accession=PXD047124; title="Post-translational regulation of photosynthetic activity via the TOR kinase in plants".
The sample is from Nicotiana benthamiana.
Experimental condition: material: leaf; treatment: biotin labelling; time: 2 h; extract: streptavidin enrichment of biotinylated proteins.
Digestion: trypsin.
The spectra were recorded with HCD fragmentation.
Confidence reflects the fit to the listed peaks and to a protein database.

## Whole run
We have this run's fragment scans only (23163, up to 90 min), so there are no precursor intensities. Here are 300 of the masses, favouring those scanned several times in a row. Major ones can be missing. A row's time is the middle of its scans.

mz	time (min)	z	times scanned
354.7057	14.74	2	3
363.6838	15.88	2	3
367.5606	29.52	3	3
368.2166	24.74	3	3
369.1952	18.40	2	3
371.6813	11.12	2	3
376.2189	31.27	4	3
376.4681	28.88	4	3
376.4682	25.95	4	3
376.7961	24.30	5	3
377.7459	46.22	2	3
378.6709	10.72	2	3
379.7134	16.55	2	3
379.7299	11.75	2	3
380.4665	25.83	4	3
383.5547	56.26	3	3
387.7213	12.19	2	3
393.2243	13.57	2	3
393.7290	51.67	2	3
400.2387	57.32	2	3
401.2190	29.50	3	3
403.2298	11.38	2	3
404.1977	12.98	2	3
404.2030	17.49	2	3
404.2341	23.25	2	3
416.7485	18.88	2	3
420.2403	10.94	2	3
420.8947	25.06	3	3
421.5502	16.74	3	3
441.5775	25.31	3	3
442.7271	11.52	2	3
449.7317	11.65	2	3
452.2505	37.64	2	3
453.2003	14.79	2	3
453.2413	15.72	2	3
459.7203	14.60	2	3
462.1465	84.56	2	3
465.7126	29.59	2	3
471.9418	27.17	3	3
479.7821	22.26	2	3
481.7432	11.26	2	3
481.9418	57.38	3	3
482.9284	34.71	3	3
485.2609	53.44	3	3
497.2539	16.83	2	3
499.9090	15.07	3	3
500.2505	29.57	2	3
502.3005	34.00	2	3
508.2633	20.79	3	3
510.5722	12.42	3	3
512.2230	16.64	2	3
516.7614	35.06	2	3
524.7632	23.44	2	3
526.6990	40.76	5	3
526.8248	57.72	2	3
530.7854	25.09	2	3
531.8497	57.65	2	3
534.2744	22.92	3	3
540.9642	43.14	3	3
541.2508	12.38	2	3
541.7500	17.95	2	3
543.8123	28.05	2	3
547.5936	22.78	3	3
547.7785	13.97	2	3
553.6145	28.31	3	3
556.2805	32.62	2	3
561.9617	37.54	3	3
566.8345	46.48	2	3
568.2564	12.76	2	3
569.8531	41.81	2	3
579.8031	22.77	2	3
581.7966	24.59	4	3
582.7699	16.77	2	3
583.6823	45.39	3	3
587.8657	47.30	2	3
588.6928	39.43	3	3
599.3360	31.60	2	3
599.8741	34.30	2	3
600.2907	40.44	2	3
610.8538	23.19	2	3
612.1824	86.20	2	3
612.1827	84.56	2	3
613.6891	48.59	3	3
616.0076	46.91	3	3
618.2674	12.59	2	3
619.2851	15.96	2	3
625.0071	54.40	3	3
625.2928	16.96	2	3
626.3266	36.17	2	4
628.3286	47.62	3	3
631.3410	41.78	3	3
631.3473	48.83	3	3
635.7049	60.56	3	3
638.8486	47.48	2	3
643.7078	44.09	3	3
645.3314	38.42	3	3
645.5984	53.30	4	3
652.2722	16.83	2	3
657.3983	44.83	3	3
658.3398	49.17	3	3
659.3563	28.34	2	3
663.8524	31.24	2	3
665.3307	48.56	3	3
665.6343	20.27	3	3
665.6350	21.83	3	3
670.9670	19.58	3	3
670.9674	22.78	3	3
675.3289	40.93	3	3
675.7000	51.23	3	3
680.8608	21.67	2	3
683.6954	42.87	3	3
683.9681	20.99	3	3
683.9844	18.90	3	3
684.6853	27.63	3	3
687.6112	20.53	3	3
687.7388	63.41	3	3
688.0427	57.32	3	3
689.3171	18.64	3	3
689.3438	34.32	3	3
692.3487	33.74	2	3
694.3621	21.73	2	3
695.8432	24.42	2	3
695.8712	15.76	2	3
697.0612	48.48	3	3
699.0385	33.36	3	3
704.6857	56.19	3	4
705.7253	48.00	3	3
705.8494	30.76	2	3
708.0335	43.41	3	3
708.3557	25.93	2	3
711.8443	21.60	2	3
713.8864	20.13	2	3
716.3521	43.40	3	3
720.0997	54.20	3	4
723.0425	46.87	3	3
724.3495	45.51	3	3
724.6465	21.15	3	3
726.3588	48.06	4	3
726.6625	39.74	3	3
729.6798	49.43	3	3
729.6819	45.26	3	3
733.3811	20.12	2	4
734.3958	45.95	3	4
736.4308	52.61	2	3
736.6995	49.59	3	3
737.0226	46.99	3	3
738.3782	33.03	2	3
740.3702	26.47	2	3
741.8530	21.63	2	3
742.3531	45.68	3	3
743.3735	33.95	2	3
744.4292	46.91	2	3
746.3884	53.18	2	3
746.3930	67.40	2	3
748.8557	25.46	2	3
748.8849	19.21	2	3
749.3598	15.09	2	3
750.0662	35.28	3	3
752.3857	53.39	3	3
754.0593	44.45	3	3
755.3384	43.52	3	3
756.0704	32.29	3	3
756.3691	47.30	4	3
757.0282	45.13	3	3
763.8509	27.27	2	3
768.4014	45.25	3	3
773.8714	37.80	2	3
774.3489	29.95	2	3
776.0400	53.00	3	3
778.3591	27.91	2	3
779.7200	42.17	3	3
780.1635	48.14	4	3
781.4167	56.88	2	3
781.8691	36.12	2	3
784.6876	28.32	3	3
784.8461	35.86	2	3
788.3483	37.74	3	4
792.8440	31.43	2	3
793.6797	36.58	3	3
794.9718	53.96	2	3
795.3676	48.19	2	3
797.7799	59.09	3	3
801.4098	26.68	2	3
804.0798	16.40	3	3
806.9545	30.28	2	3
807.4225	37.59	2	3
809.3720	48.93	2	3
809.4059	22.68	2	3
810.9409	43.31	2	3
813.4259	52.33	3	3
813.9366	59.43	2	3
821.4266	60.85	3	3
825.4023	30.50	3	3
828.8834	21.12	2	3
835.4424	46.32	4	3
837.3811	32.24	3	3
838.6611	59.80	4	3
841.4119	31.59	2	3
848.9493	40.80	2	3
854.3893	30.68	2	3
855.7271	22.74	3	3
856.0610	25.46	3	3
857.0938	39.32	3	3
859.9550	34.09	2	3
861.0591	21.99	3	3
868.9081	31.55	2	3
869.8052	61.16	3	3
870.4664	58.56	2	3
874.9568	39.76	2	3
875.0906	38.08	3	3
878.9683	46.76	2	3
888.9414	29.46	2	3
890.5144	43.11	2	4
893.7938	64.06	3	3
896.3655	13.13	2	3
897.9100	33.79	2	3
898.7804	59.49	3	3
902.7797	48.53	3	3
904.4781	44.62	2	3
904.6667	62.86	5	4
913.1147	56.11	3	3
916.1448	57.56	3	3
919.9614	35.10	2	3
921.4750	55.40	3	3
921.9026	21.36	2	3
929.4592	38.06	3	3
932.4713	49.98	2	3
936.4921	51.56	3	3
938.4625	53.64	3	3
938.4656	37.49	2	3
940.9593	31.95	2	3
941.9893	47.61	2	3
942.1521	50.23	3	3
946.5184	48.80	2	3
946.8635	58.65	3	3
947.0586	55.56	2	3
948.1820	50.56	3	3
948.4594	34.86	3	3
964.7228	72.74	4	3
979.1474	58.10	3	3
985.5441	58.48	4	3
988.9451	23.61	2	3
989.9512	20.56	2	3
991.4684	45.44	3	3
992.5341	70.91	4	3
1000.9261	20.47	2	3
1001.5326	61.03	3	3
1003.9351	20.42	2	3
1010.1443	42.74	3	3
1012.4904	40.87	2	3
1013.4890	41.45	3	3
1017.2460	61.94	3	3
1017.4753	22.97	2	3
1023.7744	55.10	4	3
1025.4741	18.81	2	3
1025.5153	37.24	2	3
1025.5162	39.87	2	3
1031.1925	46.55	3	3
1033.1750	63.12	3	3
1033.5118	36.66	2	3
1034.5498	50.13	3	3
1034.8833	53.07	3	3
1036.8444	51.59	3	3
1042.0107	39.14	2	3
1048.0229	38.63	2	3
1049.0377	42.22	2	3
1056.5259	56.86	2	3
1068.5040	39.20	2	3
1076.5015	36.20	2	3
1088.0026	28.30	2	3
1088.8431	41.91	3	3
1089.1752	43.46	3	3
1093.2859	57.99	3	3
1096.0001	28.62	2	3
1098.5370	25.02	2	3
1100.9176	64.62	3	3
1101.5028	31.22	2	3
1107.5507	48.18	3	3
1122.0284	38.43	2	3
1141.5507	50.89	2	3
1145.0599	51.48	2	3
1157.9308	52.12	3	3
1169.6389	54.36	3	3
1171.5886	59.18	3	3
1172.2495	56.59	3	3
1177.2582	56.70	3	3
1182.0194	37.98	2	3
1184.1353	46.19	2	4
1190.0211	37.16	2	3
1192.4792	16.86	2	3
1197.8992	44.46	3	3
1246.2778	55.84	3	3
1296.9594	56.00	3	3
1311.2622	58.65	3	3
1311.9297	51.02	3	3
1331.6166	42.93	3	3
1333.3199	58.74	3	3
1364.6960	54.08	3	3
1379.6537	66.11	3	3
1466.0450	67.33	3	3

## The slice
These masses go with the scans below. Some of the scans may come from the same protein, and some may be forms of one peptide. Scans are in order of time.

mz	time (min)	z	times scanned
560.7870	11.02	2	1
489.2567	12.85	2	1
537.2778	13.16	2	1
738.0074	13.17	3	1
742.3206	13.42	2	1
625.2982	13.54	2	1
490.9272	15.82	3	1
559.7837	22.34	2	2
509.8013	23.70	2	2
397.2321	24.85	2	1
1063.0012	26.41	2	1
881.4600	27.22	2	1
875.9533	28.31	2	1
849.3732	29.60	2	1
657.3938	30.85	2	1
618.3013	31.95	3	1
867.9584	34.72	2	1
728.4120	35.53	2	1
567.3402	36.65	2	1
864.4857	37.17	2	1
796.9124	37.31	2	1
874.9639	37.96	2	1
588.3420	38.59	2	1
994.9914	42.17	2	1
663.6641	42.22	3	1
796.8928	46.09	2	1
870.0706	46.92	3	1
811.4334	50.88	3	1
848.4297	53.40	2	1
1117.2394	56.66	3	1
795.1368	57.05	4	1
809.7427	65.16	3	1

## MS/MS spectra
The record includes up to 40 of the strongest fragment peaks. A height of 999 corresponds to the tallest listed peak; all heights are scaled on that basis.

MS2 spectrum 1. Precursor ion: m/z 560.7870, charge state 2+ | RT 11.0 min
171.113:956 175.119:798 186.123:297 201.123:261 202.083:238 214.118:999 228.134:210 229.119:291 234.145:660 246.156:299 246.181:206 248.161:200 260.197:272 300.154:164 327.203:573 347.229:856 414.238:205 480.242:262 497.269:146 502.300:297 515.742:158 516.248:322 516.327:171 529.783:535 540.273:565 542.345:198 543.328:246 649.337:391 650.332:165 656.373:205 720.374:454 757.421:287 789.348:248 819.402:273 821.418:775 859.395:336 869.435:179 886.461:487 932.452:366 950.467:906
Top candidate: AVETAM(+15.99)QQVK (firm)
Source protein: a variant or close relative of Dynamin-related protein 3B-like (LOC104240528, A0A1U7XVL8, Nicotiana sylvestris)
Annotation: 246.18 = y2, 502.30 = y4, 649.34 = y5, 720.37 = y6, 821.42 = y7, 950.47 = y8, 171.11 = b2, 300.15 = b3, 656.37 = y6-CH4SO, 757.42 = y7-CH4SO, 886.46 = y8-CH4SO, 932.45 = y8-H2O

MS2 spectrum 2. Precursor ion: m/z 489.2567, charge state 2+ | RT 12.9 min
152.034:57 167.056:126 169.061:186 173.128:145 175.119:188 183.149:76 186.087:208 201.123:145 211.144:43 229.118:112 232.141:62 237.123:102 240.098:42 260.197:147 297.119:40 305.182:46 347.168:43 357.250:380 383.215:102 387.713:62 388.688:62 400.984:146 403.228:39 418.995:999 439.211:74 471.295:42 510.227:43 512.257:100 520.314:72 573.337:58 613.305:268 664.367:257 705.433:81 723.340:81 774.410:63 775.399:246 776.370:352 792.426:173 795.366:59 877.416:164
Top candidate: GQQGSYPIK (firm)
Source protein: Protein transport protein Sec61 subunit alpha (LOC104247866, A0A1U7YJZ0, Nicotiana sylvestris)
Annotation: 260.20 = y2, 357.25 = y3, 520.31 = y4, 664.37 = y6, 792.43 = y7, 186.09 = b2, 774.41 = y7-H2O, 775.40 = y7-NH3, 387.71 = y7-H2O^2, 169.06 = b2-NH3, 297.12 = b3-NH3

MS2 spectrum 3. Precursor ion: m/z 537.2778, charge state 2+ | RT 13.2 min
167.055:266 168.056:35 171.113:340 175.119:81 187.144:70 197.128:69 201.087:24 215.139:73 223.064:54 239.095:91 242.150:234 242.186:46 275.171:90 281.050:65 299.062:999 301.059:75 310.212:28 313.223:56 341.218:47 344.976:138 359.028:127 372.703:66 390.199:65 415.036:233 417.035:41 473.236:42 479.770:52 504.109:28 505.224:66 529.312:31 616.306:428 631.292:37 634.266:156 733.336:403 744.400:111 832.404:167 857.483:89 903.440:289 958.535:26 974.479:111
Top candidate: VAAVVEDDGAK (firm)
Source protein: Patellin-3-like (LOC104224248, A0A1U7W6C0, Nicotiana sylvestris)
Annotation: 275.17 = y3, 390.20 = y4, 505.22 = y5, 634.27 = y6, 733.34 = y7, 832.40 = y8, 903.44 = y9, 974.48 = y10, 171.11 = b2, 242.15 = b3, 341.22 = b4, 313.22 = a4
Apparently also in the isolation window: ITIKPQTDR, charge 2, m/z 536.31; its peaks: 175.12 = y1, 215.14 = b2, 616.31 = y5, 744.40 = y6, 857.48 = y7, 958.54 = y8

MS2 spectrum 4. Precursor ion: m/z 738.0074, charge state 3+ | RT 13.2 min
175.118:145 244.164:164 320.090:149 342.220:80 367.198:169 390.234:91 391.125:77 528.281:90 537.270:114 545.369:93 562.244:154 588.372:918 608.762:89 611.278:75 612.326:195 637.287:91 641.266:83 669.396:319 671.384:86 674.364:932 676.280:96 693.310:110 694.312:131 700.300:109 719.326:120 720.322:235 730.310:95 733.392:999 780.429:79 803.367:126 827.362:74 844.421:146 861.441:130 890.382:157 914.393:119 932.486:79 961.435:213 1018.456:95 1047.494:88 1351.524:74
Top candidate: KAQEAMQ(+0.98)SAGMDTQPVM(+15.99)TAAK as its M+1 isotope (fair); else KAQEAMQSAGMDTQPVM(+15.99)TAAK as its M+2 isotope (speculative); else KAQ(+0.98)EAMQSAGMDTQPVM(+15.99)TAAK as its M+1 isotope (speculative)
Either deamidation, or the instrument picked a heavier isotope.
Source protein: Calcium sensing receptor, chloroplastic (LOC104214141, A0A1U7V6R3, Nicotiana sylvestris), if the peptide is right
Annotation under the best match: 390.23 = y4, 537.27 = y5, 733.39 = y7, 367.20 = y7^2, 861.44 = y8, 528.28 = b5, 669.40 = y7-CH4SO, 844.42 = y8-NH3

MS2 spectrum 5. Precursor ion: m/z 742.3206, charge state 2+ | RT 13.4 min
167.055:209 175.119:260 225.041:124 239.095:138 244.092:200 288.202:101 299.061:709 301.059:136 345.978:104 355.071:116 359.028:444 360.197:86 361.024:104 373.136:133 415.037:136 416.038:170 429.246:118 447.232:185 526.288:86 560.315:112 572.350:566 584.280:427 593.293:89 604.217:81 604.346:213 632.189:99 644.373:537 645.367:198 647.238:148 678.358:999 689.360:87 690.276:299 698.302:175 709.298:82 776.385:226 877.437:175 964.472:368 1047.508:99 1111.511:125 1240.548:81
Top candidate: NEEM(+15.99)STSELSGGAR (firm)
Source protein: Dynamin-related protein 3B-like (LOC104240528, A0A1U7XVL8, Nicotiana sylvestris)
Annotation: 175.12 = y1, 360.20 = y4, 447.23 = y5, 560.32 = y6, 689.36 = y7, 776.39 = y8, 877.44 = y9, 964.47 = y10, 1111.51 = y11, 1240.55 = y12, 244.09 = b2, 373.14 = b3, 1047.51 = y11-CH4SO

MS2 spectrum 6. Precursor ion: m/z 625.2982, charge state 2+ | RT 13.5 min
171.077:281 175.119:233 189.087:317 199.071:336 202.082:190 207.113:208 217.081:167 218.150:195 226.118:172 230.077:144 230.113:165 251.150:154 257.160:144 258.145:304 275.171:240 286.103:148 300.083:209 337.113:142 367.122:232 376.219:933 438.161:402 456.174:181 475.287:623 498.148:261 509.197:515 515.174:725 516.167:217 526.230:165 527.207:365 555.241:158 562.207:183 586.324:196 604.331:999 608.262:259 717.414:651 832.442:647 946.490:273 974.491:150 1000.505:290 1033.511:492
Top candidate: ESSNDLEVTQK (firm)
Source protein: Acetyl-coenzyme A carboxylase carboxyl transferase subunit beta, chloroplastic (accD, Q3C1J3, Nicotiana sylvestris)
Annotation: 275.17 = y2, 376.22 = y3, 475.29 = y4, 604.33 = y5, 717.41 = y6, 832.44 = y7, 946.49 = y8, 1033.51 = y9, 217.08 = b2, 257.16 = y2-H2O, 258.15 = y2-NH3, 586.32 = y5-H2O, 199.07 = b2-H2O, 286.10 = b3-H2O, 515.17 = b5-H2O, 189.09 = a2, 202.08 = internal-SN, 230.08 = internal-ND, 230.11 = internal-TQ

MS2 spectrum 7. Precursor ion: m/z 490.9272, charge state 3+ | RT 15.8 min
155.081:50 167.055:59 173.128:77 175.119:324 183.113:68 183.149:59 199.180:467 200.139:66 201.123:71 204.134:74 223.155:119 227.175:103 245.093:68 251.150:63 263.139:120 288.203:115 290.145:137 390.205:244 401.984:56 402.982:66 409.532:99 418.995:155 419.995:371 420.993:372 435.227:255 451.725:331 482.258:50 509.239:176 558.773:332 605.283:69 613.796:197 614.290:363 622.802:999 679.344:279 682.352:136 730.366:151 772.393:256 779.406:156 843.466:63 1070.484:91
Top candidate: IIQVDNNVREDR (firm)
Source protein: Protein transport protein Sec61 subunit alpha (LOC104247866, A0A1U7YJZ0, Nicotiana sylvestris)
Annotation: 175.12 = y1, 290.15 = y2, 451.73 = y7^2, 509.24 = y8^2, 558.77 = y9^2, 622.80 = y10^2, 679.34 = y11^2, 227.18 = b2, 613.80 = y10-H2O^2, 614.29 = y10-NH3^2, 779.41 = b7-H2O, 199.18 = a2

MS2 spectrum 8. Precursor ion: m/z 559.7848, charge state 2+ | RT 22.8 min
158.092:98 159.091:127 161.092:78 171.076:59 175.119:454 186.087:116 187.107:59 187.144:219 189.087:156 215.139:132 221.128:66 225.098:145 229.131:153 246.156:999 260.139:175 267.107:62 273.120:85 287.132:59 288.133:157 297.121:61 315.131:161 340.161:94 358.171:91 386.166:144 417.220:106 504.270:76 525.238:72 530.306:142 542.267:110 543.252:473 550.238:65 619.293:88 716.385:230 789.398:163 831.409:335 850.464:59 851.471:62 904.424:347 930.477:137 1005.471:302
Top candidate: TSVDWINQR (firm)
Source protein: Uncharacterized protein LOC104230414 (LOC104230414, A0A1U7X4X5, Nicotiana sylvestris)
Annotation: 175.12 = y1, 417.22 = y3, 530.31 = y4, 716.39 = y5, 831.41 = y6, 930.48 = y7, 189.09 = b2, 158.09 = y1-NH3, 171.08 = b2-H2O, 161.09 = a2, 159.09 = imm W

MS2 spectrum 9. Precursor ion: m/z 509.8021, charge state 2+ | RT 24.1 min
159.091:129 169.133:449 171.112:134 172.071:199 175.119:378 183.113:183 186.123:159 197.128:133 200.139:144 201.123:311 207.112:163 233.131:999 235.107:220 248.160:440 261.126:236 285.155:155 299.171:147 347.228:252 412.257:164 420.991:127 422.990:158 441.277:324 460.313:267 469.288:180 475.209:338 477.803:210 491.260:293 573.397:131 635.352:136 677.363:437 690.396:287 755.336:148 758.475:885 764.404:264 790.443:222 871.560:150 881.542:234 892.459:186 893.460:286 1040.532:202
Top candidate: M(+15.99)LGQILVTK (firm)
Source protein: Succinate--CoA ligase [ADP-forming] subunit beta, mitochondrial (LOC104238071, A0A1U7XVX2, Nicotiana sylvestris)
Annotation: 248.16 = y2, 347.23 = y3, 460.31 = y4, 573.40 = y5, 758.48 = y7, 871.56 = y8, 261.13 = b2, 197.13 = b2-CH4SO, 233.13 = a2, 477.80 = precursor-CH4SO^2, 299.17 = internal-LGQ, 412.26 = internal-LGQI

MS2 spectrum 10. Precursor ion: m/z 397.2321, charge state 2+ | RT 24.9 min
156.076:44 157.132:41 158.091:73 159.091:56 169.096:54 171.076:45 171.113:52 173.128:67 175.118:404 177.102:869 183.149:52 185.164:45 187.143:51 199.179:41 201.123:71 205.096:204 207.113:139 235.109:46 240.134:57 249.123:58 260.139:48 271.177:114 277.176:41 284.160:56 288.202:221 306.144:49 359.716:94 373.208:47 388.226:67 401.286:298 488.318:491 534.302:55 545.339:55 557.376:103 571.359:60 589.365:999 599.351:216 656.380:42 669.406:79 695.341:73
Top candidate: GFTSILR (firm)
Source protein: Tocopherol O-methyltransferase, chloroplastic isoform X1 (LOC104247874, A0A1U7YDV6, Nicotiana sylvestris)
Annotation: 175.12 = y1, 288.20 = y2, 401.29 = y3, 488.32 = y4, 589.37 = y5, 205.10 = b2, 306.14 = b3, 158.09 = y1-NH3, 271.18 = y2-NH3, 571.36 = y5-H2O, 359.72 = y6-H2O^2, 177.10 = a2, 388.23 = precursor-H2O^2, 173.13 = internal-SI-CO, 201.12 = internal-SI, 249.12 = internal-FT

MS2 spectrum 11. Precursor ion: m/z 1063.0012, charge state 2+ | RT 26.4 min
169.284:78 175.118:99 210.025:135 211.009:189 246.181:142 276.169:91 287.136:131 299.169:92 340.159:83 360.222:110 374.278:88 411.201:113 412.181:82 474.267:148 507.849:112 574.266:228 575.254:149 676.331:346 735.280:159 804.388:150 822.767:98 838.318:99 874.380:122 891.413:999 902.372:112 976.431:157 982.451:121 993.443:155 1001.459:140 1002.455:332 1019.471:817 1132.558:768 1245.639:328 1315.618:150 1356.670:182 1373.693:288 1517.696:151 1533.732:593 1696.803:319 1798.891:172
Top candidate: AAANTYC(+57.02)QLLQSQSDNNVK (firm)
Source protein: Coatomer subunit beta (LOC107792487, A0A1S4A0V0, Nicotiana tabacum)
Annotation: 246.18 = y2, 360.22 = y3, 474.27 = y4, 676.33 = y6, 804.39 = y7, 891.41 = y8, 1019.47 = y9, 1132.56 = y10, 1245.64 = y11, 1373.69 = y12, 1533.73 = y13, 1696.80 = y14, 993.44 = b9, 874.38 = y8-NH3, 1001.46 = y9-H2O, 1002.46 = y9-NH3, 1356.67 = y12-NH3, 411.20 = b5-H2O, 412.18 = b5-NH3, 574.27 = b6-H2O, 735.28 = b7-NH3, 976.43 = b9-NH3, 287.14 = internal-ANT

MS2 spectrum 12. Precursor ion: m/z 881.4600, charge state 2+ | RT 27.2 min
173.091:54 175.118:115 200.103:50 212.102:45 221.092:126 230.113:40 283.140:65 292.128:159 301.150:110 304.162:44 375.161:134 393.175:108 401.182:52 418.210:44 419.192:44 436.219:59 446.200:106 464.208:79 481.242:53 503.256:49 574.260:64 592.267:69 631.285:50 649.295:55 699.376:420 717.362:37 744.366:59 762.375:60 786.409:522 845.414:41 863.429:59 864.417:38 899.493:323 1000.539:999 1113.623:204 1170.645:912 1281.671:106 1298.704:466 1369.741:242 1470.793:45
Top candidate: YGATAQGITLSPVQAER (firm)
Source protein: Tocopherol O-methyltransferase, chloroplastic isoform X1 (LOC104247874, A0A1U7YDV6, Nicotiana sylvestris)
Annotation: 175.12 = y1, 304.16 = y2, 503.26 = y4, 699.38 = y6, 786.41 = y7, 899.49 = y8, 1000.54 = y9, 1113.62 = y10, 1170.65 = y11, 1298.70 = y12, 1369.74 = y13, 1470.79 = y14, 221.09 = b2, 292.13 = b3, 393.18 = b4, 464.21 = b5, 592.27 = b6, 649.30 = b7, 762.38 = b8, 863.43 = b9, 1281.67 = y12-NH3, 375.16 = b4-H2O, 446.20 = b5-H2O, 574.26 = b6-H2O, 631.29 = b7-H2O, 744.37 = b8-H2O, 845.41 = b9-H2O, 436.22 = a5, 173.09 = internal-AT, 200.10 = internal-AQ, 212.10 = internal-GAT-H2O, 230.11 = internal-GAT, 283.14 = internal-TAQ-H2O, 301.15 = internal-TAQ

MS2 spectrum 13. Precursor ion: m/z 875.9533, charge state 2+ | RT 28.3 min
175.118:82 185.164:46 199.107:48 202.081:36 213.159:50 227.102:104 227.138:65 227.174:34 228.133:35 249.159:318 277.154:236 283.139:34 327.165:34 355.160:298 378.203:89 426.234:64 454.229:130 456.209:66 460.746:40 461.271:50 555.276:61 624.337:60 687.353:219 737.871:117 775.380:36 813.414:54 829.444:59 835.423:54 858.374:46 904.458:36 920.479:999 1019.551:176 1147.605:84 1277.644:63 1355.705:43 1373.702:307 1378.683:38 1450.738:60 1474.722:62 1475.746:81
Top candidate: YITPEQVPAQYGGLSK (good)
Source protein: a variant or close relative of Patellin-3-like (LOC104224248, A0A1U7W6C0, Nicotiana sylvestris)
Annotation: 461.27 = y5, 624.34 = y6, 920.48 = y9, 460.75 = y9^2, 1019.55 = y10, 1147.61 = y11, 1373.70 = y13, 687.35 = y13^2, 737.87 = y14^2, 277.15 = b2, 378.20 = b3, 1355.71 = y13-H2O, 813.41 = b7-H2O, 249.16 = a2, 199.11 = internal-TP, 227.10 = internal-PE, 228.13 = internal-QV, 355.16 = internal-PEQ, 454.23 = internal-PEQV, 456.21 = internal-TPEQ

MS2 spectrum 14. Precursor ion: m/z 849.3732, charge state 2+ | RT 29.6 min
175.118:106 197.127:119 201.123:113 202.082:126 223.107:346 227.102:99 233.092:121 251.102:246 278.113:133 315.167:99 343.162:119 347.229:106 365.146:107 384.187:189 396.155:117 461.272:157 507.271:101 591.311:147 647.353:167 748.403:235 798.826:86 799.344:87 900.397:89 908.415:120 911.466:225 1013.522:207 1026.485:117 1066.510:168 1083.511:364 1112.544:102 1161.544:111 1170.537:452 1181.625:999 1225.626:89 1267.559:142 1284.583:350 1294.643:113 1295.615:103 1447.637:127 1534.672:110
Top candidate: YSYNSGDYTWNSIK (firm)
Source protein: AAA-ATPase At3g50940 (LOC107777233, A0A1S3YKD5, Nicotiana tabacum)
Annotation: 347.23 = y3, 461.27 = y4, 647.35 = y5, 748.40 = y6, 911.47 = y7, 1026.49 = y8, 1083.51 = y9, 1170.54 = y10, 1284.58 = y11, 1447.64 = y12, 1534.67 = y13, 251.10 = b2, 1267.56 = y11-NH3, 233.09 = b2-H2O, 396.16 = b3-H2O, 223.11 = a2, 201.12 = internal-SI, 202.08 = internal-NS, 278.11 = internal-YN, 315.17 = internal-NSI, 365.15 = internal-SYN

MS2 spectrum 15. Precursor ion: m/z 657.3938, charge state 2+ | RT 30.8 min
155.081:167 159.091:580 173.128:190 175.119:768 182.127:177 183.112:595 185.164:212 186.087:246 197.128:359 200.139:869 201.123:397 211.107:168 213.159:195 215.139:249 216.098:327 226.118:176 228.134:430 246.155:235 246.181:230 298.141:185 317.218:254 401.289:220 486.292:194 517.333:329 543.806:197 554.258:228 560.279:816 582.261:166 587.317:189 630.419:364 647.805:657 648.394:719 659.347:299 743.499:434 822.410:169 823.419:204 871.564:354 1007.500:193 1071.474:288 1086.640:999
Top candidate: QVSQQILSLAVK (firm)
Source protein: Uncharacterized protein LOC104230414 (LOC104230414, A0A1U7X4X5, Nicotiana sylvestris)
Annotation: 246.18 = y2, 317.22 = y3, 517.33 = y5, 630.42 = y6, 743.50 = y7, 871.56 = y8, 1086.64 = y10, 228.13 = b2, 211.11 = b2-NH3, 298.14 = b3-NH3, 554.26 = b5-NH3, 200.14 = a2, 648.39 = precursor-H2O^2

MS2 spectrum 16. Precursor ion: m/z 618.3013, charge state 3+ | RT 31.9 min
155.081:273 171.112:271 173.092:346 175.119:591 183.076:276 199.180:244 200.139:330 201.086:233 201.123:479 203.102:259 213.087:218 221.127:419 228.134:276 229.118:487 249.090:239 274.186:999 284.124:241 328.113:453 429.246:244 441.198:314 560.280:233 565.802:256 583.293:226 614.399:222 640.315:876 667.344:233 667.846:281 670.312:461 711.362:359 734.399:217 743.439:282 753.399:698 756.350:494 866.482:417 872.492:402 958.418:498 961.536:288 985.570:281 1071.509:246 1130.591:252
Top candidate: LDLPDDLLSSNPSDHSK (good)
Source protein: Uncharacterized protein LOC104216993 (LOC104216993, A0A1U7VBP3, Nicotiana sylvestris)
Annotation: 670.31 = y6, 958.42 = y9, 1071.51 = y10, 756.35 = y14^2, 229.12 = b2, 201.12 = a2
Apparently also in the isolation window: EATESGFTYLLGHGDVR, charge 3, m/z 617.97; its peaks: 175.12 = y1, 201.09 = b2, 274.19 = y2, 583.29 = y5, 640.32 = y6, 753.40 = y7, 866.48 = y8, 1130.59 = y10

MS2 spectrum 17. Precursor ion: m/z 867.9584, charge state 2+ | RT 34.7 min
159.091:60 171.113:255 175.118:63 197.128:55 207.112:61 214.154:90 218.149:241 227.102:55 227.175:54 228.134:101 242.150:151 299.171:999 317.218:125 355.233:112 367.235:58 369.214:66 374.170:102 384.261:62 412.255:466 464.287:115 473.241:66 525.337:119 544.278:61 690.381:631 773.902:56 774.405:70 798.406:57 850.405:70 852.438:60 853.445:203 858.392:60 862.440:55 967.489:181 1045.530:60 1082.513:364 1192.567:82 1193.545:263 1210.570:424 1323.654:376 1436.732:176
Top candidate: ALQVLQDNYPEFVAK (fair)
Annotation: 218.15 = y2, 317.22 = y3, 464.29 = y4, 690.38 = y6, 853.45 = y7, 967.49 = y8, 1082.51 = y9, 1210.57 = y10, 1323.65 = y11, 412.26 = b4, 525.34 = b5, 1045.53 = b9, 1192.57 = y10-H2O, 1193.55 = y10-NH3, 384.26 = a4, 171.11 = internal-VA, 214.15 = internal-LQ-CO, 227.10 = internal-PE, 228.13 = internal-QV, 242.15 = internal-LQ, 374.17 = internal-PEF, 473.24 = internal-PEFV, 544.28 = internal-PEFVA

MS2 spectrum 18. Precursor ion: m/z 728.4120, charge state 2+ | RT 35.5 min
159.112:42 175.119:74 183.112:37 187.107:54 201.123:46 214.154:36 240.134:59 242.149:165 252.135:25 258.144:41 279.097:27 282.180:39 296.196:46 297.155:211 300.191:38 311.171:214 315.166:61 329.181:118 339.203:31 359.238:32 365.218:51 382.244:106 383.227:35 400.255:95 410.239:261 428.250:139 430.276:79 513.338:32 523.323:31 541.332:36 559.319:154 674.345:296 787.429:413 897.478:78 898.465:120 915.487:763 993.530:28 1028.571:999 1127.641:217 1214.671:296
Top candidate: AGISVIQIDEAALR (fair)
Annotation: 175.12 = y1, 359.24 = y3, 430.28 = y4, 559.32 = y5, 674.35 = y6, 787.43 = y7, 915.49 = y8, 1028.57 = y9, 1127.64 = y10, 1214.67 = y11, 242.15 = b3, 329.18 = b4, 428.25 = b5, 541.33 = b6, 897.48 = y8-H2O, 898.47 = y8-NH3, 311.17 = b4-H2O, 410.24 = b5-H2O, 523.32 = b6-H2O, 214.15 = a3, 400.26 = a5, 513.34 = a6, 159.11 = internal-SV-CO, 183.11 = internal-IS-H2O, 187.11 = internal-SV, 201.12 = internal-IS, 240.13 = internal-GIS-H2O, 258.14 = internal-GIS, 282.18 = internal-ISV-H2O, 300.19 = internal-ISV

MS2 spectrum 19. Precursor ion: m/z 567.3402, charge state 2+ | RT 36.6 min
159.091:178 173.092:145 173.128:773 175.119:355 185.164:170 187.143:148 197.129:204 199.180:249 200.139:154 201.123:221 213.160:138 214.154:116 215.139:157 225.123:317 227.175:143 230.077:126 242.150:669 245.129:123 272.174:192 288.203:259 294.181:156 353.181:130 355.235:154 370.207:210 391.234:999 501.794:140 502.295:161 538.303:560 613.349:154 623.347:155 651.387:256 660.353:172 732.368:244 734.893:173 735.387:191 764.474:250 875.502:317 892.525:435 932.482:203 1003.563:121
Top candidate: LQQIIFPFK (firm)
Source protein: allene-oxide cyclase (LOC104238154, A0A1U7XW69, Nicotiana sylvestris)
Annotation: 294.18 = y2, 391.23 = y3, 538.30 = y4, 651.39 = y5, 764.47 = y6, 892.53 = y7, 242.15 = b2, 370.21 = b3, 875.50 = y7-NH3, 1003.56 = y8-NH3, 225.12 = b2-NH3, 353.18 = b3-NH3, 214.15 = a2, 199.18 = internal-II-CO, 227.18 = internal-II, 245.13 = internal-FP, 355.24 = internal-QII

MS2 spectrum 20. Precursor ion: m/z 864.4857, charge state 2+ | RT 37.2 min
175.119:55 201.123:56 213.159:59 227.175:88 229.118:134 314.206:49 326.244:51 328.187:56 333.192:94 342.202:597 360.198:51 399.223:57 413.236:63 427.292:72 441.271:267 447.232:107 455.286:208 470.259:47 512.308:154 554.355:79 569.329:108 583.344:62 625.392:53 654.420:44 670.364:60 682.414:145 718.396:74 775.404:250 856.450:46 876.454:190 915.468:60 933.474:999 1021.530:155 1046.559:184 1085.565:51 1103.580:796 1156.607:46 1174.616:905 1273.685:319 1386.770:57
Top candidate: IDILVAGIGTGGTISGAGR (firm)
Source protein: Cysteine synthase (LOC104219371, A0A1U7W303, Nicotiana sylvestris)
Annotation: 175.12 = y1, 360.20 = y4, 447.23 = y5, 775.40 = y9, 876.45 = y10, 933.47 = y11, 1046.56 = y12, 1103.58 = y13, 1174.62 = y14, 1273.69 = y15, 1386.77 = y16, 229.12 = b2, 342.20 = b3, 455.29 = b4, 554.36 = b5, 625.39 = b6, 682.41 = b7, 915.47 = y11-H2O, 1085.57 = y13-H2O, 1156.61 = y14-H2O, 201.12 = a2, 314.21 = a3, 427.29 = a4, 654.42 = a7, 213.16 = internal-LV, 227.18 = internal-IL, 326.24 = internal-ILV, 441.27 = internal-DILV

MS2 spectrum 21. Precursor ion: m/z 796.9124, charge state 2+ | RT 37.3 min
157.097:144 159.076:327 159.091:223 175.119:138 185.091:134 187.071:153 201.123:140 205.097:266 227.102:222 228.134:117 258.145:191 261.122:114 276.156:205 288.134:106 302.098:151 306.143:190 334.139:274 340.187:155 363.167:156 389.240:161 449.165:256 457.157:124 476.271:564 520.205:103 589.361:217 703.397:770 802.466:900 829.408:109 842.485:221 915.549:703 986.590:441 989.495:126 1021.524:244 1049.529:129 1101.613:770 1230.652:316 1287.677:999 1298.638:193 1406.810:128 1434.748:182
Top candidate: SAFGEDALVNLSIEK (firm)
Source protein: Coatomer subunit beta (LOC107792487, A0A1S4A0V0, Nicotiana tabacum)
Annotation: 276.16 = y2, 389.24 = y3, 476.27 = y4, 589.36 = y5, 703.40 = y6, 802.47 = y7, 915.55 = y8, 986.59 = y9, 1101.61 = y10, 1230.65 = y11, 1287.68 = y12, 1434.75 = y13, 159.08 = b2, 306.14 = b3, 363.17 = b4, 258.15 = y2-H2O, 288.13 = b3-H2O, 187.07 = internal-GE, 201.12 = internal-LS, 205.10 = internal-FG, 228.13 = internal-NL, 302.10 = internal-GED, 334.14 = internal-FGE, 449.17 = internal-FGED

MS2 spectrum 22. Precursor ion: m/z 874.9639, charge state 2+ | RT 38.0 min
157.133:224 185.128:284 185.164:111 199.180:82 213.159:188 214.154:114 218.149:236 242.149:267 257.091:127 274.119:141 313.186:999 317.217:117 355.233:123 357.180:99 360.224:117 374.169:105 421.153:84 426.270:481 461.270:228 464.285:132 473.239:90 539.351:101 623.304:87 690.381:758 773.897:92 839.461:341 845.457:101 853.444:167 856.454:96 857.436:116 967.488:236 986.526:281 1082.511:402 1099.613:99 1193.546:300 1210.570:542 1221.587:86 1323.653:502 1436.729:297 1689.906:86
Top candidate: ALQLLQDNYPEFVAK (firm)
Source protein: Patellin-3-like (LOC104224248, A0A1U7W6C0, Nicotiana sylvestris)
Annotation: 218.15 = y2, 317.22 = y3, 464.29 = y4, 690.38 = y6, 853.44 = y7, 967.49 = y8, 1082.51 = y9, 1210.57 = y10, 1323.65 = y11, 1436.73 = y12, 185.13 = b2, 313.19 = b3, 426.27 = b4, 539.35 = b5, 1193.55 = y10-NH3, 773.90 = y13-H2O^2, 157.13 = a2, 214.15 = internal-LQ-CO, 242.15 = internal-LQ, 355.23 = internal-LQL, 374.17 = internal-PEF, 473.24 = internal-PEFV

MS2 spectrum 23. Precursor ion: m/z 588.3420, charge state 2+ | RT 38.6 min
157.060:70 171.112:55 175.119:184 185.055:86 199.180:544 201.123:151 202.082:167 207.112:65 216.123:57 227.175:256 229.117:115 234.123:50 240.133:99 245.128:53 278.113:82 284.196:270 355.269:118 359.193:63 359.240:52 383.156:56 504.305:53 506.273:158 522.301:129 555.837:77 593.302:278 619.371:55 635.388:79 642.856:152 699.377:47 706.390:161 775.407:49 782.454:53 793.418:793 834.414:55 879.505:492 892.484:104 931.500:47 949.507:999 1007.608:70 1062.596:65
Top candidate: LLGVSLSPFSR (firm)
Source protein: a variant or close relative of Probable glutathione S-transferase (LOC104220794, A0A1U7VUK4, Nicotiana sylvestris)
Annotation: 175.12 = y1, 506.27 = y4, 593.30 = y5, 706.39 = y6, 793.42 = y7, 892.48 = y8, 949.51 = y9, 1062.60 = y10, 227.18 = b2, 284.20 = b3, 775.41 = y7-H2O, 931.50 = y9-H2O, 199.18 = a2, 171.11 = internal-LG, 201.12 = internal-SL, 245.13 = internal-PF
Apparently also in the isolation window: SNYNFEKPFLYLAR, charge 3, m/z 587.97; its peaks: 202.08 = b2, 359.24 = y3, 522.30 = y4, 635.39 = y5, 782.45 = y6, 879.51 = y7

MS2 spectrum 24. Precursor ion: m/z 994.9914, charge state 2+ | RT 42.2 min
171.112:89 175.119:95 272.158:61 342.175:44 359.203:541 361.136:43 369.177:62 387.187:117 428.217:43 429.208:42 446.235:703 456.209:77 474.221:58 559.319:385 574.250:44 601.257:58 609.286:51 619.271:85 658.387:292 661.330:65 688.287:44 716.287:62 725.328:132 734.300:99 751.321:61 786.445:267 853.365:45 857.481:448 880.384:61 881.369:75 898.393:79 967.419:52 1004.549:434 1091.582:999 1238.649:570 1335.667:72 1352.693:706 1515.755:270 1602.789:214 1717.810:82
Top candidate: LGTDSYNFSFAQVLSPSR (firm)
Source protein: Calcium sensing receptor, chloroplastic (LOC104214141, A0A1U7V6R3, Nicotiana sylvestris)
Annotation: 175.12 = y1, 359.20 = y3, 446.24 = y4, 559.32 = y5, 658.39 = y6, 786.45 = y7, 857.48 = y8, 1004.55 = y9, 1091.58 = y10, 1238.65 = y11, 1352.69 = y12, 1515.76 = y13, 1602.79 = y14, 1717.81 = y15, 171.11 = b2, 272.16 = b3, 387.19 = b4, 474.22 = b5, 751.32 = b7, 898.39 = b8, 342.18 = y3-NH3, 429.21 = y4-NH3, 1335.67 = y12-NH3, 369.18 = b4-H2O, 456.21 = b5-H2O, 619.27 = b6-H2O, 734.30 = b7-NH3, 880.38 = b8-H2O, 881.37 = b8-NH3, 967.42 = b9-H2O, 361.14 = internal-GTDS

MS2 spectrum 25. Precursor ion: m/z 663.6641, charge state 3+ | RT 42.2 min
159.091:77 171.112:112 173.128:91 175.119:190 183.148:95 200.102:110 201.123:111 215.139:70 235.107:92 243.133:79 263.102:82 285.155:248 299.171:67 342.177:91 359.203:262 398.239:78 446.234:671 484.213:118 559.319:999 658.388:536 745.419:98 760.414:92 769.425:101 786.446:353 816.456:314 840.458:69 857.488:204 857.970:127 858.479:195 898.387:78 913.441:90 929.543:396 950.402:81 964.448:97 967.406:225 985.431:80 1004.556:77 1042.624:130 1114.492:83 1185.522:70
Same neutral mass as scan 24, in a different charge state and at about the same time. Shared peaks include scan 24's y1, y3, y4, y5, y6, y7, y8 and y9.
Top candidate: LGTDSYNFSFAQVLSPSR (firm)
Source protein: Calcium sensing receptor, chloroplastic (LOC104214141, A0A1U7V6R3, Nicotiana sylvestris)
Annotation: 175.12 = y1, 359.20 = y3, 446.23 = y4, 559.32 = y5, 658.39 = y6, 786.45 = y7, 857.49 = y8, 1004.56 = y9, 171.11 = b2, 898.39 = b8, 985.43 = b9, 342.18 = y3-NH3, 769.43 = y7-NH3, 840.46 = y8-NH3, 967.41 = b9-H2O, 1114.49 = b10-H2O, 1185.52 = b11-H2O, 173.13 = internal-LS-CO, 200.10 = internal-AQ, 201.12 = internal-LS, 235.11 = internal-FS, 299.17 = internal-AQV
Apparently also in the isolation window: VGQIIAQLLSER, charge 2, m/z 663.89; its peaks: 285.16 = b3, 398.24 = b4, 745.42 = y6, 816.46 = y7, 929.54 = y8, 1042.62 = y9

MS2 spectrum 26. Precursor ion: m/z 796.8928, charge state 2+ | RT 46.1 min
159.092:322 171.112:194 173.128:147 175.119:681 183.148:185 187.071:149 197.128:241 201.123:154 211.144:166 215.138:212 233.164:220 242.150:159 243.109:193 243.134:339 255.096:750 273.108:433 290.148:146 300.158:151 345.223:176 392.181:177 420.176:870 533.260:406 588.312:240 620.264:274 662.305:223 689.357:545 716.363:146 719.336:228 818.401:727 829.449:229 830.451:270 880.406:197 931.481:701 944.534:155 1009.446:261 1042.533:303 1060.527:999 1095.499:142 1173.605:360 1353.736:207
Top candidate: (+42.01)-TEFLELETQDAVR (firm)
Source protein: Protein transport protein SEC23 (LOC104246160, A0A1U7YAT2, Nicotiana sylvestris)
Annotation: 175.12 = y1, 345.22 = y3, 588.31 = y5, 689.36 = y6, 818.40 = y7, 931.48 = y8, 1060.53 = y9, 1173.61 = y10, 273.11 = b2, 420.18 = b3, 533.26 = b4, 662.31 = b5, 716.36 = y12-H2O^2, 255.10 = b2-H2O, 392.18 = a3, 171.11 = internal-AV, 187.07 = internal-DA, 215.14 = internal-LE-CO, 243.13 = internal-LE

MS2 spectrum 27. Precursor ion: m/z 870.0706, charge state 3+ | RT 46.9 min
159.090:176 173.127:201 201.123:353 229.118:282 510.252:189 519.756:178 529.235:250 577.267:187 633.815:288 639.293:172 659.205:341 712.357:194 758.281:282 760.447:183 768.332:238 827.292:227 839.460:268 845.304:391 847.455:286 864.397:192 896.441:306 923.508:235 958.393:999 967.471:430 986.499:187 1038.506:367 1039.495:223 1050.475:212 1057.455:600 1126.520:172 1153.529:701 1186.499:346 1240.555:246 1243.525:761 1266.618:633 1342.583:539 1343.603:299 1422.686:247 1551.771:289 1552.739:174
Top candidate: C(+39.99)REDDVSLVEGVLDAAKEEYAEK (fair)
Source protein: V-type proton ATPase subunit E-like (LOC104228646, A0A1U7WHK4, Nicotiana sylvestris), if the peptide is right
Annotation: 510.25 = y4, 639.29 = y5, 768.33 = y6, 896.44 = y7, 967.47 = y8, 1038.51 = y9, 519.76 = y9^2, 1153.53 = y10, 577.27 = y10^2, 1266.62 = y11, 633.82 = y11^2, 1422.69 = y13, 1551.77 = y14, 659.21 = b5, 758.28 = b6, 845.30 = b7, 958.39 = b8, 1057.46 = b9, 529.24 = b9^2, 1186.50 = b10, 1243.53 = b11, 1342.58 = b12, 827.29 = b7-H2O, 864.40 = precursor-NH3^3, 173.13 = internal-SL-CO, 201.12 = internal-SL, 229.12 = internal-VE

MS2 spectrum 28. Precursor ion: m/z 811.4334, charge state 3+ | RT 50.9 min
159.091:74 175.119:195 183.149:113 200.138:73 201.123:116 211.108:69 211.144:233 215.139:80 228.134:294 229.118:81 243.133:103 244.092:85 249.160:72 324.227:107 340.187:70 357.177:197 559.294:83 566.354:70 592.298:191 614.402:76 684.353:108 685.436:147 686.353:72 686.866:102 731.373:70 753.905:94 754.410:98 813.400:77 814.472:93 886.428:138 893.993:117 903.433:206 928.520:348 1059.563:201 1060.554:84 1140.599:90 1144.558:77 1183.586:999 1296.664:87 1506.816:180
Top candidate: LNEVDIIEPLIPSIMSNLEHR (good)
Source protein: Coatomer subunit beta (LOC107792487, A0A1S4A0V0, Nicotiana tabacum)
Annotation: 175.12 = y1, 886.43 = y7, 1183.59 = y10, 592.30 = y10^2, 1296.66 = y11, 1506.82 = y13, 753.91 = y13^2, 228.13 = b2, 357.18 = b3, 684.35 = b6, 211.11 = b2-NH3, 200.14 = a2, 183.15 = internal-PL-CO, 201.12 = internal-SI, 211.14 = internal-PL, 215.14 = internal-IE-CO, 229.12 = internal-EV, 243.13 = internal-IE, 244.09 = internal-NE, 324.23 = internal-PLI, 340.19 = internal-IEP, 754.41 = y13^2 M+1

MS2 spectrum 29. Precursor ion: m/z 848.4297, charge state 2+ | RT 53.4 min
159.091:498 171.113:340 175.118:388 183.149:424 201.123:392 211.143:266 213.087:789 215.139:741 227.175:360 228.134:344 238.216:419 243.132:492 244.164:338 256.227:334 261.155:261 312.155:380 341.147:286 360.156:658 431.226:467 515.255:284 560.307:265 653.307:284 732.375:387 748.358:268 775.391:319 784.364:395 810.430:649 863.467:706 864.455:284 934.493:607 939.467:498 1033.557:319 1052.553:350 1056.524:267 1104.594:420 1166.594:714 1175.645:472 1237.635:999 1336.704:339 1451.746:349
Top candidate: FPDVANLEFLMFPR (firm)
Source protein: a variant or close relative of glycine--tRNA ligase (LOC104240647, A0A1U7XSA6, Nicotiana sylvestris)
Annotation: 175.12 = y1, 810.43 = y6, 939.47 = y7, 1052.55 = y8, 1166.59 = y9, 1237.64 = y10, 1336.70 = y11, 1451.75 = y12, 360.16 = b3, 312.16 = internal-PDV

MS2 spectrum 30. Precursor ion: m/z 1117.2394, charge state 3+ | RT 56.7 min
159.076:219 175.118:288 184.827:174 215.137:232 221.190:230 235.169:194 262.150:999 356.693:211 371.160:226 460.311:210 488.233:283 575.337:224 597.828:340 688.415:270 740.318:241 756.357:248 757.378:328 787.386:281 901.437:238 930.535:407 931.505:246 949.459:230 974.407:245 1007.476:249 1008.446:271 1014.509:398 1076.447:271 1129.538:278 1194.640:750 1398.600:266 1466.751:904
Top candidate: SATEVEGLNIAEDVTQLIGNTPM(+15.99)VYLN(+0.98)TIVK (good)
Source protein: Cysteine synthase (LOC104219371, A0A1U7W303, Nicotiana sylvestris)
Annotation: 460.31 = y4, 575.34 = y5, 688.42 = y6, 1194.64 = y10, 597.83 = y10^2, 1466.75 = y13, 159.08 = b2, 488.23 = b5, 787.39 = b8, 1014.51 = b10, 371.16 = b4-H2O, 215.14 = internal-TI

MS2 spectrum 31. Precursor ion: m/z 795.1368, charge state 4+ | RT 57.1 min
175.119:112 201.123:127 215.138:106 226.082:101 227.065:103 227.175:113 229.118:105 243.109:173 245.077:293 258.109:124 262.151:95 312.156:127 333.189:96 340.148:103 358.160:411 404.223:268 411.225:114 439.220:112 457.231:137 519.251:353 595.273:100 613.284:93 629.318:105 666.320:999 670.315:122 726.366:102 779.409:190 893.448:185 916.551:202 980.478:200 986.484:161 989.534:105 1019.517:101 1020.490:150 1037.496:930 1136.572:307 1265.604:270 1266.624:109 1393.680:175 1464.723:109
Top candidate: EDIVSSLNQVESAVNQAQEVGSNIFDAASR (firm)
Source protein: Calcium sensing receptor, chloroplastic (LOC104214141, A0A1U7V6R3, Nicotiana sylvestris) (or a close relative)
Annotation: 175.12 = y1, 262.15 = y2, 333.19 = y3, 404.22 = y4, 519.25 = y5, 666.32 = y6, 779.41 = y7, 893.45 = y8, 980.48 = y9, 1037.50 = y10, 1136.57 = y11, 1265.60 = y12, 1393.68 = y13, 1464.72 = y14, 245.08 = b2, 358.16 = b3, 457.23 = b4, 986.48 = b9, 1020.49 = y10-NH3, 227.07 = b2-H2O, 340.15 = b3-H2O, 439.22 = b4-H2O, 613.28 = b6-H2O, 726.37 = b7-H2O, 201.12 = internal-SL, 229.12 = internal-DI, 243.11 = internal-NQ, 258.11 = internal-QE

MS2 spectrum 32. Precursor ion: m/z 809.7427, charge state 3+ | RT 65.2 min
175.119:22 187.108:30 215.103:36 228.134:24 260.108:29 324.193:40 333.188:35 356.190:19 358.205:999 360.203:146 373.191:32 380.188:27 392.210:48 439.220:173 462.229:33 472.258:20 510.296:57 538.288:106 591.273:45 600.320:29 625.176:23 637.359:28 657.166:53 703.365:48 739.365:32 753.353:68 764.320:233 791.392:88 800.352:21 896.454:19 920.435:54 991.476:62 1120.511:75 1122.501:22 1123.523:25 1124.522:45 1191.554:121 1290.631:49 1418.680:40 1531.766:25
Top candidate: (-17.03)-QLVDVVGAMLQVAEAESLEEGTR (firm)
Source protein: Importin-5 (LOC107775544, A0A1S3YFI2, Nicotiana tabacum)
Annotation: 175.12 = y1, 333.19 = y3, 462.23 = y4, 591.27 = y5, 791.39 = y7, 920.44 = y8, 991.48 = y9, 1120.51 = y10, 1191.55 = y11, 1290.63 = y12, 1418.68 = y13, 1531.77 = y14, 324.19 = b3, 439.22 = b4, 538.29 = b5, 637.36 = b6, 896.45 = b9, 510.30 = a5, 228.13 = internal-VGA, 260.11 = internal-GAM, 373.19 = internal-MLQ, 472.26 = internal-MLQV

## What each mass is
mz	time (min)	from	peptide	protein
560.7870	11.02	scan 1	AVETAM(+15.99)QQVK	a variant or close relative of Dynamin-related protein 3B-like (A0A1U7XVL8)
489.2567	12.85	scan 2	GQQGSYPIK	Protein transport protein Sec61 subunit alpha (A0A1U7YJZ0)
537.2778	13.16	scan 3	VAAVVEDDGAK	Patellin-3-like (A0A1U7W6C0)
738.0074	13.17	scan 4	KAQEAMQ(+0.98)SAGMDTQPVM(+15.99)TAAK as its M+1 isotope (uncertain)	Calcium sensing receptor, chloroplastic (A0A1U7V6R3), if the peptide is right
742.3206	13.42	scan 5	NEEM(+15.99)STSELSGGAR	Dynamin-related protein 3B-like (A0A1U7XVL8)
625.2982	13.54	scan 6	ESSNDLEVTQK	accD
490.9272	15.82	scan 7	IIQVDNNVREDR	Protein transport protein Sec61 subunit alpha (A0A1U7YJZ0)
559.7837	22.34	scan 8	TSVDWINQR	Uncharacterized protein LOC104230414 (A0A1U7X4X5)
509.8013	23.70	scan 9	M(+15.99)LGQILVTK	Succinate--CoA ligase [ADP-forming] subunit beta, mitochondrial (A0A1U7XVX2)
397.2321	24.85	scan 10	GFTSILR	Tocopherol O-methyltransferase, chloroplastic isoform X1 (A0A1U7YDV6)
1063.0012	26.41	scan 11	AAANTYC(+57.02)QLLQSQSDNNVK	Coatomer subunit beta (A0A1S4A0V0)
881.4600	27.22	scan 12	YGATAQGITLSPVQAER	Tocopherol O-methyltransferase, chloroplastic isoform X1 (A0A1U7YDV6)
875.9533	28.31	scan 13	YITPEQVPAQYGGLSK	a variant or close relative of Patellin-3-like (A0A1U7W6C0)
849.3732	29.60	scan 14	YSYNSGDYTWNSIK	AAA-ATPase At3g50940 (A0A1S3YKD5)
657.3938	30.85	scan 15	QVSQQILSLAVK	Uncharacterized protein LOC104230414 (A0A1U7X4X5)
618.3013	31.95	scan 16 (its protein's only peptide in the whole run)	LDLPDDLLSSNPSDHSK	Uncharacterized protein LOC104216993 (A0A1U7VBP3) (rests on one peptide)
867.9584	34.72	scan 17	ALQVLQDNYPEFVAK (uncertain)	-
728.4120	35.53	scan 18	AGISVIQIDEAALR (uncertain)	-
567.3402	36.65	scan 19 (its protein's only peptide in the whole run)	LQQIIFPFK	allene-oxide cyclase (A0A1U7XW69) (rests on one peptide)
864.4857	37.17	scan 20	IDILVAGIGTGGTISGAGR	Cysteine synthase (A0A1U7W303)
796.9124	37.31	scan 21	SAFGEDALVNLSIEK	Coatomer subunit beta (A0A1S4A0V0)
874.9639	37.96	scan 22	ALQLLQDNYPEFVAK	Patellin-3-like (A0A1U7W6C0)
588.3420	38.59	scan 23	LLGVSLSPFSR	a variant or close relative of Probable glutathione S-transferase (A0A1U7VUK4)
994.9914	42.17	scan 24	LGTDSYNFSFAQVLSPSR	Calcium sensing receptor, chloroplastic (A0A1U7V6R3)
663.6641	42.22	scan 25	LGTDSYNFSFAQVLSPSR	Calcium sensing receptor, chloroplastic (A0A1U7V6R3)
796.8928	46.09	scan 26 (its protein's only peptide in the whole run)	(+42.01)-TEFLELETQDAVR	Protein transport protein SEC23 (A0A1U7YAT2) (rests on one peptide)
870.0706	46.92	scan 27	C(+39.99)REDDVSLVEGVLDAAKEEYAEK (uncertain)	V-type proton ATPase subunit E-like (A0A1U7WHK4), if the peptide is right
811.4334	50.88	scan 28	LNEVDIIEPLIPSIMSNLEHR	Coatomer subunit beta (A0A1S4A0V0)
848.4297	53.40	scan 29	FPDVANLEFLMFPR	a variant or close relative of glycine--tRNA ligase (A0A1U7XSA6)
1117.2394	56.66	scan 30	SATEVEGLNIAEDVTQLIGNTPM(+15.99)VYLN(+0.98)TIVK	Cysteine synthase (A0A1U7W303)
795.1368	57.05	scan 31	EDIVSSLNQVESAVNQAQEVGSNIFDAASR	Calcium sensing receptor, chloroplastic (A0A1U7V6R3) (or a close relative)
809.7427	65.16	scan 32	(-17.03)-QLVDVVGAMLQVAEAESLEEGTR	Importin-5 (A0A1S3YFI2)

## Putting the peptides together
- Scans 1 and 5: 2 peptides of Dynamin-related protein 3B-like (LOC104240528, A0A1U7XVL8, Nicotiana sylvestris) or of its close relatives.
- Scans 2 and 7: 2 peptides of Protein transport protein Sec61 subunit alpha (LOC104247866, A0A1U7YJZ0, Nicotiana sylvestris). These scans cover residues 101-112 and 277-285 of its 475 residues.
- Scans 3, 13 and 22: 3 peptides of Patellin-3-like (LOC104224248, A0A1U7W6C0, Nicotiana sylvestris) or of its close relatives.
- Scans 8 and 15: 2 peptides of Uncharacterized protein LOC104230414 (LOC104230414, A0A1U7X4X5, Nicotiana sylvestris). These scans cover residues 213-221 and 422-433 of its 587 residues.
- Scans 10 and 12: 2 peptides of Tocopherol O-methyltransferase, chloroplastic isoform X1 (LOC104247874, A0A1U7YDV6, Nicotiana sylvestris). These scans cover residues 170-186 and 329-335 of its 370 residues.
- Scans 11, 21 and 28: 3 peptides of Coatomer subunit beta (LOC107792487, A0A1S4A0V0, Nicotiana tabacum). These scans cover residues 123-143, 278-296 and 931-945 of its 980 residues.
- Scans 20 and 30: 2 peptides of Cysteine synthase (LOC104219371, A0A1U7W303, Nicotiana sylvestris). These scans cover residues 61-91 and 238-256 of its 387 residues.
- Scans 24, 25 and 31: 2 peptides of Calcium sensing receptor, chloroplastic (LOC104214141, A0A1U7V6R3, Nicotiana sylvestris). These scans cover residues 74-103 and 358-375 of its 398 residues. 1 of the peptides could also come from a close relative. Scan 4 may belong here too.